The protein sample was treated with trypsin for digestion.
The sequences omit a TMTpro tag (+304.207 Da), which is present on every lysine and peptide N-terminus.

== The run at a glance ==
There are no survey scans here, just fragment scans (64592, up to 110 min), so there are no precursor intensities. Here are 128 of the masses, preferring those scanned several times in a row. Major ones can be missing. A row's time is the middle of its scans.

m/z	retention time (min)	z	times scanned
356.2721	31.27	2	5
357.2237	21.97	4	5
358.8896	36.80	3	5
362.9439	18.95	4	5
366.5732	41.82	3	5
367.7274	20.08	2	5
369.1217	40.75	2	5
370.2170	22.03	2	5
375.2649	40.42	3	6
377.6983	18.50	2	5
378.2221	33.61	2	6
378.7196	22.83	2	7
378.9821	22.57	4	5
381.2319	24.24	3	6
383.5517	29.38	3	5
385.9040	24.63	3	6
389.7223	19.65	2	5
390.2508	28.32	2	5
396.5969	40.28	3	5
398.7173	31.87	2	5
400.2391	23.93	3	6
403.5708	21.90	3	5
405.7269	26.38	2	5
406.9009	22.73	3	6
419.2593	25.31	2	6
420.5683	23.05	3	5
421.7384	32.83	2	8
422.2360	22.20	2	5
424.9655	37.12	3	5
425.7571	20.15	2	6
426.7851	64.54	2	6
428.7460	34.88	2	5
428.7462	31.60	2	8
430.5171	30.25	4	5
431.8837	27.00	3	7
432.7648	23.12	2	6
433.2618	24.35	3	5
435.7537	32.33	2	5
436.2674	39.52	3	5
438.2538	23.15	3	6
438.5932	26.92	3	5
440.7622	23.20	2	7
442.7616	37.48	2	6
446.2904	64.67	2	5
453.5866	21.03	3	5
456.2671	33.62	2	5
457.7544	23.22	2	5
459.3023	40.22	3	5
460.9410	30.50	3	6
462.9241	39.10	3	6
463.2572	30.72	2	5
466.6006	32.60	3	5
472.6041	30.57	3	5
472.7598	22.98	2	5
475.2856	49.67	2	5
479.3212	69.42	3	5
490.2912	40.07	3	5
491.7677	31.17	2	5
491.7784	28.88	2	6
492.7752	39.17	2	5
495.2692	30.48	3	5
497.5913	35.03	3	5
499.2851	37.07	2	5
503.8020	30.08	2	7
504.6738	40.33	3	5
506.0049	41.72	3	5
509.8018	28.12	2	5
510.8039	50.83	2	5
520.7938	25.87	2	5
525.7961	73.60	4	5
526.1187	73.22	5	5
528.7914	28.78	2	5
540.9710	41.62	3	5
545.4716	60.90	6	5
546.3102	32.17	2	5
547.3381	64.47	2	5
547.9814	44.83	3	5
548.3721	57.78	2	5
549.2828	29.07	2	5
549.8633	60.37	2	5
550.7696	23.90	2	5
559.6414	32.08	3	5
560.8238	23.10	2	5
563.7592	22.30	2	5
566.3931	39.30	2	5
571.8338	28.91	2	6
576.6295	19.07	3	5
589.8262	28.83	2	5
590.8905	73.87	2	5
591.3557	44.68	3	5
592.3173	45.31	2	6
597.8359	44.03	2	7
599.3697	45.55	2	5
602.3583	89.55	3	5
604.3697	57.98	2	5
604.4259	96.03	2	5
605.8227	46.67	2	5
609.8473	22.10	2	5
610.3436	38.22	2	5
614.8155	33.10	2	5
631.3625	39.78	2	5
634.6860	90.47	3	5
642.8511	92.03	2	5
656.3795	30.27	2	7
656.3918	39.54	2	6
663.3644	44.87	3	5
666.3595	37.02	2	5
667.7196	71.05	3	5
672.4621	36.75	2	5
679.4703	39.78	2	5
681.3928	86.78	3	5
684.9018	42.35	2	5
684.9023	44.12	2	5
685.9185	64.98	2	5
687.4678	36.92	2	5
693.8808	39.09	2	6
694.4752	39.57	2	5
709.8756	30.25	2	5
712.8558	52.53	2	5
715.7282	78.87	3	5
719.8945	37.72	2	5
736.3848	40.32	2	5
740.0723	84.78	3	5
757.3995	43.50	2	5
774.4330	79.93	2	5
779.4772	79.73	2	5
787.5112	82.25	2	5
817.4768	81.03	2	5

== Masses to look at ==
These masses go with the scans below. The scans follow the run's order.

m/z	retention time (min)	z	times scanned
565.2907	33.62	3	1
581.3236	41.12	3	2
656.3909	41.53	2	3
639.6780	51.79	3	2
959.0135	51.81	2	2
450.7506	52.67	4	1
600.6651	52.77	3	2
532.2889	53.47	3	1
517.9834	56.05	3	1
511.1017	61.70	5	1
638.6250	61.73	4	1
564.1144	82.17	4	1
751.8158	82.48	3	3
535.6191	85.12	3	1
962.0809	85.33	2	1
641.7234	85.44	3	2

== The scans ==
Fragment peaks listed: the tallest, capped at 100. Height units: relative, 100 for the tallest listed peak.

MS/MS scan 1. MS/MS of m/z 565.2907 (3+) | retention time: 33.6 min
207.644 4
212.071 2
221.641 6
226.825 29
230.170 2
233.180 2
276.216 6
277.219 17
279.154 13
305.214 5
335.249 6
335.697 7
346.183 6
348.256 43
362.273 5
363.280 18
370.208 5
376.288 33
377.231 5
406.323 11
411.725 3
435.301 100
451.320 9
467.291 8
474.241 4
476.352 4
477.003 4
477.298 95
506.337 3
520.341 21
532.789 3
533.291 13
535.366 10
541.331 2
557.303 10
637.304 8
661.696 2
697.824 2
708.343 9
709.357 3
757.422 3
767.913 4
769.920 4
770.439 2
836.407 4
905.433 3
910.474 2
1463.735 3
Candidates:
1. HDLSTQAYQGGGR, 90%
Identified fragments: 221.641: b1 2+, 279.154: b2 2+, 305.214: whole tag, 335.697: b3 2+, 346.183: y4, 370.208: b4-H2O 2+, 474.241: y5, 557.303: b2, 637.304: y6, 708.343: y7, 757.422: b4, 836.407: y8

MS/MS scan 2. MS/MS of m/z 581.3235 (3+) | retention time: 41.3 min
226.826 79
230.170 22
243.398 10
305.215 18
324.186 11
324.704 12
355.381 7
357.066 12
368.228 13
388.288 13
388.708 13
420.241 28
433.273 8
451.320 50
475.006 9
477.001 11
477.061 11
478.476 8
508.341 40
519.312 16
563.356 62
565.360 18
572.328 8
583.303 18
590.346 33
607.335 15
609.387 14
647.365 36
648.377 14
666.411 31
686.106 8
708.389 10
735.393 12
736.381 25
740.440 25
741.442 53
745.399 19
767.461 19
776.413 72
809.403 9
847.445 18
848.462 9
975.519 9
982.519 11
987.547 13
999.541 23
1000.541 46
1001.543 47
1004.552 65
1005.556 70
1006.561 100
Candidates:
1. DVAGQ(deam)AQTGTGK, 99%
Identified fragments: 305.215: whole tag, 324.704: y4-H2O 2+, 420.241: b1, 451.320: y1, 508.341: y2, 519.312: b2, 572.328: b3-H2O, 590.346: b3, 609.387: y3, 647.365: b4, 666.411: y4, 767.461: y5, 776.413: b5, 847.445: b6, 975.519: b7

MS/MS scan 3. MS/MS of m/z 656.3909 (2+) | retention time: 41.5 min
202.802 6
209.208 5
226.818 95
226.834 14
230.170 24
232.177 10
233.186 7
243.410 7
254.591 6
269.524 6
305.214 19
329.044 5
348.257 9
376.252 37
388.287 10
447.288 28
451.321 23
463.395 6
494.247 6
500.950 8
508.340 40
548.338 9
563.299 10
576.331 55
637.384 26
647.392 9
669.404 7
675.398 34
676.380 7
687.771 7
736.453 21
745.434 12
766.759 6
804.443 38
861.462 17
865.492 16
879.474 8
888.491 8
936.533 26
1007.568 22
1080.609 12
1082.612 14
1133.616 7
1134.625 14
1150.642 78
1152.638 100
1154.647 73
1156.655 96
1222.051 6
Candidates:
1. AAEVEGK, 99%
Identified fragments: 305.214: whole tag, 348.257: a1, 376.252: b1, 447.288: b2, 451.321: y1, 508.340: y2, 548.338: a3, 576.331: b3, 637.384: y3, 647.392: precursor-H2O 2+, 675.398: b4, 736.453: y4, 804.443: b5, 861.462: b6, 865.492: y5, 936.533: y6

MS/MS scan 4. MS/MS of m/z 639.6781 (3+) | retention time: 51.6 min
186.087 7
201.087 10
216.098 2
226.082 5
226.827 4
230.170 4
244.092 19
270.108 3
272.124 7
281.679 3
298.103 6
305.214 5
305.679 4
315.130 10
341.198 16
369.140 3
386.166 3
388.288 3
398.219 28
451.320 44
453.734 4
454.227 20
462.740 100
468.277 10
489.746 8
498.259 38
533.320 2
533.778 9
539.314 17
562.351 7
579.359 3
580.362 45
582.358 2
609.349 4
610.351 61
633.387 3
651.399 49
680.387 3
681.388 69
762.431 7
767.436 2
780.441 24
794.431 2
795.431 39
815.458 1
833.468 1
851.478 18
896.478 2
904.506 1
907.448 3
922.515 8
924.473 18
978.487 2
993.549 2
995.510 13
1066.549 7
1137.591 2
Candidates:
1. YAAANEAAAEAEK, 99%
Identified fragments: 186.087: internal AN, 201.087: internal EA, 216.098: internal NE-CO, 226.082: internal NE-H2O, 244.092: internal NE, 272.124: internal EAA, 281.679: y2-H2O 2+, 305.214: whole tag, 315.130: internal ANE, 386.166: internal AANE, 451.320: y1, 468.277: b1, 539.314: b2, 562.351: y2-H2O, 580.362: y2, 582.358: a3, 610.351: b3, 633.387: y3-H2O, 651.399: y3, 681.388: b4, 762.431: y4-H2O, 767.436: a5, 780.441: y4, 795.431: b5, 833.468: y5-H2O, 851.478: y5, 896.478: a6, 904.506: y6-H2O, 907.448: b6-NH3, 922.515: y6, 924.473: b6, 978.487: b7-NH3, 993.549: y7, 995.510: b7, 1066.549: b8, 1137.591: b9

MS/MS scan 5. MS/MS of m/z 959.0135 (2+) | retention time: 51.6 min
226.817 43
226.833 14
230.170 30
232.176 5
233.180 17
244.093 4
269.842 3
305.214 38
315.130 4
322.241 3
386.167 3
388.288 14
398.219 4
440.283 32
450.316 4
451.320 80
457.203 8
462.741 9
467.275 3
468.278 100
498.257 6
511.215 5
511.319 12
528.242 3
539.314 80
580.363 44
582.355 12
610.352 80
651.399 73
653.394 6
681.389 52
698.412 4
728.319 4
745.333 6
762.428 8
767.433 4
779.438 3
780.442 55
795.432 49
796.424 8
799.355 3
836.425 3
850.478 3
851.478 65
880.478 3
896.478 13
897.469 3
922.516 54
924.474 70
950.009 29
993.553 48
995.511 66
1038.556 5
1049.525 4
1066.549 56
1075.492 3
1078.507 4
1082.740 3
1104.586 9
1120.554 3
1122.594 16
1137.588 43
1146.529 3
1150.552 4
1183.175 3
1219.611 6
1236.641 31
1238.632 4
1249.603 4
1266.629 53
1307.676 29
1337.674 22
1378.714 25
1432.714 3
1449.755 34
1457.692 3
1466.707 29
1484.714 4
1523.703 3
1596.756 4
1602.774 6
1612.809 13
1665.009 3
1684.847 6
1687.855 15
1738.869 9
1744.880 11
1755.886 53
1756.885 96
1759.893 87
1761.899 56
The same neutral mass as scan 4, at another charge and at about the same time. The peaks in common include that scan's b9, y1, y2, y3, y4, y5, y6 and y7.
Candidates:
1. YAAANEAAAEAEK, 99%
Identified fragments: 244.093: internal NE, 305.214: whole tag, 315.130: internal ANE, 386.167: internal AANE, 440.283: a1, 451.320: y1, 468.278: b1, 511.319: a2, 539.314: b2, 580.363: y2, 582.355: a3, 610.352: b3, 651.399: y3, 653.394: a4, 681.389: b4, 762.428: y4-H2O, 767.433: a5, 780.442: y4, 795.432: b5, 851.478: y5, 896.478: a6, 922.516: y6, 924.474: b6, 950.009: precursor-H2O 2+, 993.553: y7, 995.511: b7, 1038.556: a8, 1049.525: b8-NH3, 1066.549: b8, 1104.586: y8-H2O, 1120.554: b9-NH3, 1122.594: y8, 1137.588: b9, 1219.611: y9-NH3, 1236.641: y9, 1238.632: a10, 1249.603: b10-NH3, 1266.629: b10, 1307.676: y10, 1337.674: b11, 1378.714: y11, 1432.714: y12-NH3, 1449.755: y12, 1466.707: b12

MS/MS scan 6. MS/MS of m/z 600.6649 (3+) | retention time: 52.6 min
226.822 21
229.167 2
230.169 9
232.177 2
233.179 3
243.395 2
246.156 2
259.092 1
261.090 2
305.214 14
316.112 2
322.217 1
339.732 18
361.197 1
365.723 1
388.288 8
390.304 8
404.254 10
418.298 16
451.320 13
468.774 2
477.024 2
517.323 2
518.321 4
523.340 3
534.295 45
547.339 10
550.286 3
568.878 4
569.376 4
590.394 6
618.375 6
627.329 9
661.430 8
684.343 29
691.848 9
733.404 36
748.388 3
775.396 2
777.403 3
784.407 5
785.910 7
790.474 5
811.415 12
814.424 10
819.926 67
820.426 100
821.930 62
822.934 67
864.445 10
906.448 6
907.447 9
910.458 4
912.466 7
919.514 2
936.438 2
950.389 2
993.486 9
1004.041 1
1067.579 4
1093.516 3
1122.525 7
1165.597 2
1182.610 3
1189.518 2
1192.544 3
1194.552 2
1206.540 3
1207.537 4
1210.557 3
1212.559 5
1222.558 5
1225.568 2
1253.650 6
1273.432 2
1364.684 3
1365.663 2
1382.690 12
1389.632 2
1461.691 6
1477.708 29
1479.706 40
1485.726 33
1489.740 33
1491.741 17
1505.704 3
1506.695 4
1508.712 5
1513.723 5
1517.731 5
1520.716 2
Candidates:
1. IEADMEEARK, 99%
Identified fragments: 305.214: whole tag, 316.112: internal EAD, 339.732: y3 2+, 390.304: a1, 404.254: y4 2+, 418.298: b1, 451.320: y1, 468.774: y5 2+, 534.295: y6 2+, 547.339: b2, 618.375: b3, 627.329: y8 2+, 661.430: y3-NH3, 691.848: y9 2+, 733.404: b4, 790.474: y4-NH3, 864.445: b5, 919.514: y5-NH3, 993.486: b6, 1067.579: y6, 1122.525: b7, 1182.610: y7, 1253.650: y8, 1364.684: y9-H2O, 1365.663: y9-NH3, 1382.690: y9

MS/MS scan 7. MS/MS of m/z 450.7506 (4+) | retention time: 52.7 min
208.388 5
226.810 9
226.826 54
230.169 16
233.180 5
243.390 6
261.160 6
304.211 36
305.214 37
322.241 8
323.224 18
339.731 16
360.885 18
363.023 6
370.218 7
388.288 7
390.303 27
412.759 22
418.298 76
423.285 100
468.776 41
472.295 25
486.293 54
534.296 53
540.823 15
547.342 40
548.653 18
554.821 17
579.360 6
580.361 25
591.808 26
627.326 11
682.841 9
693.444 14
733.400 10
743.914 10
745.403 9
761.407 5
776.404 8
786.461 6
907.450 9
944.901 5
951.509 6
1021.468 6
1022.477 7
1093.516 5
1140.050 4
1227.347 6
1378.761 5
Same neutral mass as scan 6, in a different charge state and at about the same time. Recurring here: that scan's b1, b2, b4, y3 2+, y5 2+, y6 2+ and y8 2+.
Candidates:
1. IEADMEEARK, 99%
Identified fragments: 226.826: y3 3+, 304.211: y2 2+, 305.214: whole tag, 339.731: y3 2+, 390.303: a1, 418.298: b1, 468.776: y5 2+, 534.296: y6 2+, 547.342: b2, 591.808: y7 2+, 627.326: y8 2+, 682.841: y9-H2O 2+, 733.400: b4

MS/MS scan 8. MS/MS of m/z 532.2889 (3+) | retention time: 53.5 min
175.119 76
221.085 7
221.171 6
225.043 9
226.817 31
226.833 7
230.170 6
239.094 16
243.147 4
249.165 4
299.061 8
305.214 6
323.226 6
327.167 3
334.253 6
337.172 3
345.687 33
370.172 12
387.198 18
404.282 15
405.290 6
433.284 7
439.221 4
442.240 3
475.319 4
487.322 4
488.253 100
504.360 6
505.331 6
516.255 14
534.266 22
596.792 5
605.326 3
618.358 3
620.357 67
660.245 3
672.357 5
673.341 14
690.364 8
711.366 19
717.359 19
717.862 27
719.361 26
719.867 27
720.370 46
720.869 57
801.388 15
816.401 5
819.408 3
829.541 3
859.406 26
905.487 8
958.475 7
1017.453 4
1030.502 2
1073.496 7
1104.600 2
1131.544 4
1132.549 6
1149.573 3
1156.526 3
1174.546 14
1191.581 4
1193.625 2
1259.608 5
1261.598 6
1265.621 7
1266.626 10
Candidates:
1. VTDVADRFPDR, 99%
Identified fragments: 175.119: y1, 305.214: whole tag, 337.172: y5-NH3 2+, 345.687: y5 2+, 370.172: y3-NH3, 387.198: y3, 404.282: b1, 442.240: internal VADR, 487.322: b2-H2O, 488.253: y8 2+, 505.331: b2, 516.255: y4-H2O, 534.266: y4, 620.357: b3, 672.357: y5-H2O, 673.341: y5-NH3, 690.364: y5, 859.406: y7-NH3, 905.487: b6, 958.475: y8-NH3, 1073.496: y9-NH3, 1174.546: y10-NH3, 1191.581: y10

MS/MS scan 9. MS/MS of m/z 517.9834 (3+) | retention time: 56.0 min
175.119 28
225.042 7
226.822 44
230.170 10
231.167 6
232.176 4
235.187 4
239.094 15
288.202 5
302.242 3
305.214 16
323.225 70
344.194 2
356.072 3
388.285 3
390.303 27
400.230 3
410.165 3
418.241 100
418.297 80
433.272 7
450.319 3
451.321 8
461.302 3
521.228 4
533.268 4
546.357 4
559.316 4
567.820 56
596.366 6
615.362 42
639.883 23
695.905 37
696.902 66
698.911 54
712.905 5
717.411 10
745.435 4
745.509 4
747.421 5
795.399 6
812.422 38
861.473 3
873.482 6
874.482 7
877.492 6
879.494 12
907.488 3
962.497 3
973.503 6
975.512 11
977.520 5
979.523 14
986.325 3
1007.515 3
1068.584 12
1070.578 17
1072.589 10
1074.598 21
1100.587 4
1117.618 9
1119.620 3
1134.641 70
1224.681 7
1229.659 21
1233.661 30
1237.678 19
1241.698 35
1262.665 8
Candidates: no peptide assigned

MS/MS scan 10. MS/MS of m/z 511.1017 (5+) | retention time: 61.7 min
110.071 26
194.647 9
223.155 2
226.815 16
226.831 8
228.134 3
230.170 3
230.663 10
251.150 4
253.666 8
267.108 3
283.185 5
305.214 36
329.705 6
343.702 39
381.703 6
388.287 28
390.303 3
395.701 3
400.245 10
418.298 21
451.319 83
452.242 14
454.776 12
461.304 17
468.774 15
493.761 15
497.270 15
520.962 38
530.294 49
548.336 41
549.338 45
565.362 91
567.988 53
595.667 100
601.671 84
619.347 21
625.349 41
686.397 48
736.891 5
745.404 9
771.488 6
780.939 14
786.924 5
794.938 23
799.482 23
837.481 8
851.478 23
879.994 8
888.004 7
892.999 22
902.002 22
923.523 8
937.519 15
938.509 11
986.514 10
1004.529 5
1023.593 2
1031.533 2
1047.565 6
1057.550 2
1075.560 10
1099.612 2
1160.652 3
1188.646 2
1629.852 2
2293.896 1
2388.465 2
Candidates:
1. LMHIHENRPGVLTALNK, 99%
Identified fragments: 110.071: Imm-H, 223.155: internal HI-CO, 228.134: internal LN, 251.150: internal HI, 267.108: internal HE, 283.185: y2 2+, 305.214: whole tag, 343.702: b3 2+, 390.303: a1, 400.245: b4 2+, 418.298: b1, 451.319: y1, 468.774: b5 2+, 497.270: b10 3+, 530.294: b11 3+, 548.336: y2-NH3, 549.338: b2, 565.362: y2, 567.988: b12 3+, 601.671: b13 3+, 625.349: b14 3+, 686.397: b3, 736.891: b10-NH3 2+, 745.404: b10 2+, 771.488: a4, 794.938: b11 2+, 799.482: b4, 851.478: b12 2+, 892.999: b13-H2O 2+, 902.002: b13 2+, 937.519: b14 2+, 1047.565: b6-H2O

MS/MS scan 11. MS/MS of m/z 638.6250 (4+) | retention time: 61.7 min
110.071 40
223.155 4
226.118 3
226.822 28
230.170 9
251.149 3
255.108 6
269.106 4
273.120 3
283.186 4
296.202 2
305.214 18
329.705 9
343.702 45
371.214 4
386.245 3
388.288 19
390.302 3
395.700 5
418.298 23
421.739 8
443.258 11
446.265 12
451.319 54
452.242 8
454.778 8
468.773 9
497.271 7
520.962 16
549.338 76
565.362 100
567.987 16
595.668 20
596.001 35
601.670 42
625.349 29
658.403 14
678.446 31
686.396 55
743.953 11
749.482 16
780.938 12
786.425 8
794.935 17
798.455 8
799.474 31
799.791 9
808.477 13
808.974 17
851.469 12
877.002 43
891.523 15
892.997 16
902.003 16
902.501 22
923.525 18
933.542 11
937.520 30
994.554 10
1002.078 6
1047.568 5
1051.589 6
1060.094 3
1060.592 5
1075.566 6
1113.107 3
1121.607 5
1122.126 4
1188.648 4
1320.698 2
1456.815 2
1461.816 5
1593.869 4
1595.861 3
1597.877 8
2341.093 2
Same neutral mass as scan 10, at another charge and at about the same time. Recurring here: scan 10's b12 3+, b13 2+, b13 3+, b14 2+, b14 3+, y1, y2 and y2 2+.
Candidates:
1. LMHIHENRPGVLTALNK, 99%
Identified fragments: 110.071: Imm-H, 223.155: internal HI-CO, 251.149: internal HI, 269.106: internal MH, 283.186: y2 2+, 305.214: whole tag, 343.702: b3 2+, 390.302: a1, 418.298: b1, 451.319: y1, 468.773: b5 2+, 497.271: b10 3+, 549.338: b2, 565.362: y2, 567.987: b12 3+, 601.670: b13 3+, 625.349: b14 3+, 658.403: a3, 678.446: y3, 686.396: b3, 743.953: y11 2+, 749.482: y4, 786.425: b11-NH3 2+, 794.935: b11 2+, 799.474: b4, 808.477: y12 2+, 808.974: y12 2+ M+1, 877.002: y13 2+, 892.997: b13-H2O 2+, 902.003: b13 2+, 902.501: b13 2+ M+1, 933.542: y14 2+, 937.520: b14 2+, 1002.078: y15 2+, 1047.568: b6-H2O

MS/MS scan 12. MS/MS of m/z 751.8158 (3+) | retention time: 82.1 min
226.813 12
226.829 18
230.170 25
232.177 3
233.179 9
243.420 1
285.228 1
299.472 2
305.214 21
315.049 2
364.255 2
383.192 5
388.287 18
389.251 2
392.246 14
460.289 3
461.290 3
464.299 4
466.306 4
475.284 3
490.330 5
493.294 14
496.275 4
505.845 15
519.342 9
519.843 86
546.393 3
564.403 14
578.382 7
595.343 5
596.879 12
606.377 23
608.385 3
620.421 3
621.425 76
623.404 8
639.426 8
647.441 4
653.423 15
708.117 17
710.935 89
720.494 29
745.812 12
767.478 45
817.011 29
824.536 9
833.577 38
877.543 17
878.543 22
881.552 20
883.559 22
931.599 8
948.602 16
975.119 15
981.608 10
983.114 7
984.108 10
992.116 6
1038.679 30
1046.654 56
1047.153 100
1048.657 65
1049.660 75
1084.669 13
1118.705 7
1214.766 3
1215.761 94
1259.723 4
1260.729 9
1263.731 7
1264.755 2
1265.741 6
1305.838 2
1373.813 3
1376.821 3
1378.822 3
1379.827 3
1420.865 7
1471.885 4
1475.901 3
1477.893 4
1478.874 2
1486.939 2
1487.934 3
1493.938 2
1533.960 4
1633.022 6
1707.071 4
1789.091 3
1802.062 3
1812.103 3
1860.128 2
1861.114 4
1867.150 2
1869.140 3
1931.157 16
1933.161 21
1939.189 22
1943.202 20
Candidates:
1. STLKPGLDLVGKI, 99%
Identified fragments: 305.214: whole tag, 364.255: a1, 383.192: internal PGLD, 392.246: b1, 475.284: b2-H2O, 490.330: internal GK, 493.294: b2, 496.275: internal PGLDL, 519.843: b4 2+, 546.393: y2-H2O, 564.403: y2, 578.382: a3, 595.343: internal PGLDLV, 596.879: b6 2+, 606.377: b3, 608.385: y9 2+, 621.425: y3, 647.441: internal TLK, 653.423: b7 2+, 710.935: b8 2+, 720.494: y4, 745.812: precursor-H2O 3+, 767.478: b9 2+, 817.011: b10 2+, 824.536: y10 2+, 833.577: y5, 931.599: y12 2+, 948.602: y6, 1038.679: b4, 1118.705: y8, 1215.761: y9, 1305.838: b7, 1420.865: b8, 1533.960: b9, 1633.022: b10

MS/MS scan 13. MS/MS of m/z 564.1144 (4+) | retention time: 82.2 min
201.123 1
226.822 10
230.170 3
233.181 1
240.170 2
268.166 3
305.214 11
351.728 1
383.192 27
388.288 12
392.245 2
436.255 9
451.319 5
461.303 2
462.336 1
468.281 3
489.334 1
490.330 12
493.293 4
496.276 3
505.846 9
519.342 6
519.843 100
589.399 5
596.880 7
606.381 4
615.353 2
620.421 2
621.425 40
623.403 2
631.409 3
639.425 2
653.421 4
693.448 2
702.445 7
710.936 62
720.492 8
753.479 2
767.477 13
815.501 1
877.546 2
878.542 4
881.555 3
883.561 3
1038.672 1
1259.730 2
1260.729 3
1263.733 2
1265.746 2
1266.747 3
The same neutral mass as scan 12, at another charge and at about the same time. Recurring here: scan 12's b4, b4 2+, b6 2+, b7 2+, b8 2+, b9 2+, y3 and y4.
Candidates:
1. STLKPGLDLVGKI, 99%
Identified fragments: 268.166: internal PGL, 305.214: whole tag, 383.192: internal PGLD, 392.245: b1, 462.336: internal GK-CO, 490.330: internal GK, 493.293: b2, 496.276: internal PGLDL, 519.843: b4 2+, 589.399: internal VGK, 596.880: b6 2+, 606.381: b3, 621.425: y3, 653.421: b7 2+, 710.936: b8 2+, 720.492: y4, 767.477: b9 2+, 1038.672: b4

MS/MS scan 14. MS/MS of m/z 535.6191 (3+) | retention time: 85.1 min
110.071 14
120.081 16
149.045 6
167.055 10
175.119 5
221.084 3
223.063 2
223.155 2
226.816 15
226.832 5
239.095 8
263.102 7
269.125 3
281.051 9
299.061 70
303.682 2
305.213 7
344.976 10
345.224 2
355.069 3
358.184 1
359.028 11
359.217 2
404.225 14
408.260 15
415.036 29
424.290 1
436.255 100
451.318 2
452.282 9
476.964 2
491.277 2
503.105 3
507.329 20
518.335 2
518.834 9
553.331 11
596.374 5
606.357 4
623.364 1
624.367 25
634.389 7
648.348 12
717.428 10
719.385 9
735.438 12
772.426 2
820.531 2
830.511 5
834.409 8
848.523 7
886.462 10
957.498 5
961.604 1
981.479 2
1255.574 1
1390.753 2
Candidates:
1. FTAFDALMTQR, 99%
Identified fragments: 120.081: Imm-F, 175.119: y1, 305.213: whole tag, 404.225: y3, 424.290: a1, 452.282: b1, 553.331: b2, 596.374: a3, 606.357: b3-H2O, 624.367: b3, 648.348: y5, 719.385: y6, 834.409: y7, 886.462: b5, 957.498: b6, 981.479: y8

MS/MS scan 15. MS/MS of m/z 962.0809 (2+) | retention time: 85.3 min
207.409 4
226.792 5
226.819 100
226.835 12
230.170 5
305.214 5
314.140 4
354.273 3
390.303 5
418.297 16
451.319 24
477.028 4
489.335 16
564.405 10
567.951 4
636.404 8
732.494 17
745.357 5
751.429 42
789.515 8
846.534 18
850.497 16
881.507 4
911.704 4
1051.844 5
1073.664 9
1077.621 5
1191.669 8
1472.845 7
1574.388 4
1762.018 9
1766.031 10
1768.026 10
Candidates:
1. LAFDVINGGPALK, 99%
Identified fragments: 305.214: whole tag, 390.303: a1, 418.297: b1, 451.319: y1, 489.335: b2, 564.405: y2, 636.404: b3, 732.494: y4, 751.429: b4, 789.515: y5, 846.534: y6, 850.497: b5, 1073.664: y8, 1077.621: b7, 1191.669: b9, 1472.845: b12

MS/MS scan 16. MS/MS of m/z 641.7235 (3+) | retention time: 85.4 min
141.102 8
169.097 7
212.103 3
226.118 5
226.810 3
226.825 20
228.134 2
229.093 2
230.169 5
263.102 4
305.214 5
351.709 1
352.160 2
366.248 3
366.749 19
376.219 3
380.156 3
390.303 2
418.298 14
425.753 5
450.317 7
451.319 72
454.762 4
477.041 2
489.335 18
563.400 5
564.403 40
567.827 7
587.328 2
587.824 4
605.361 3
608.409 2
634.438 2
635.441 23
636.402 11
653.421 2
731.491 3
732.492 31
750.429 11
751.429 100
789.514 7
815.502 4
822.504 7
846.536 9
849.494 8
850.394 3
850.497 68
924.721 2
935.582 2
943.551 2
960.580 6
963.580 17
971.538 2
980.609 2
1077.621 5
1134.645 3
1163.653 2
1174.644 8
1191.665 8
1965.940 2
Same neutral mass as scan 15, at another charge and at about the same time. Shared peaks include scan 15's b5, b7, b9, y1, y2, y4, y5 and y6.
Candidates:
1. LAFDVINGGPALK, 99%
Identified fragments: 141.102: internal PA-CO, 169.097: internal PA, 212.103: internal GGP, 226.118: internal GPA, 228.134: internal IN, 229.093: internal NGG, 263.102: internal FD, 305.214: whole tag, 366.749: y4 2+, 390.303: a1, 418.298: b1, 451.319: y1, 489.335: b2, 564.403: y2, 608.409: a3, 635.441: y3, 636.402: b3, 732.492: y4, 751.429: b4, 789.514: y5, 822.504: a5, 846.536: y6, 850.497: b5, 935.582: a6, 943.551: y7-NH3, 960.580: y7, 963.580: b6, 1077.621: b7, 1134.645: b8, 1174.644: b9-NH3, 1191.665: b9

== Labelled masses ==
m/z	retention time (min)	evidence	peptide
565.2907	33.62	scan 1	HDLSTQAYQGGGR
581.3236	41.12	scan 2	DVAGQ(deam)AQTGTGK
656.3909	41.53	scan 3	AAEVEGK
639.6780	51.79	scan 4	YAAANEAAAEAEK
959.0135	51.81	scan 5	YAAANEAAAEAEK
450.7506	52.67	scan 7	IEADMEEARK
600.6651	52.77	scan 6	IEADMEEARK
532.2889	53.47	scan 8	VTDVADRFPDR
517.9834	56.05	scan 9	not assigned
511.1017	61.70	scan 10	LMHIHENRPGVLTALNK
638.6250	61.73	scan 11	LMHIHENRPGVLTALNK
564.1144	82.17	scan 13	STLKPGLDLVGKI
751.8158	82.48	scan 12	STLKPGLDLVGKI
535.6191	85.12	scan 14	FTAFDALMTQR
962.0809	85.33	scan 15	LAFDVINGGPALK
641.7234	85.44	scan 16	LAFDVINGGPALK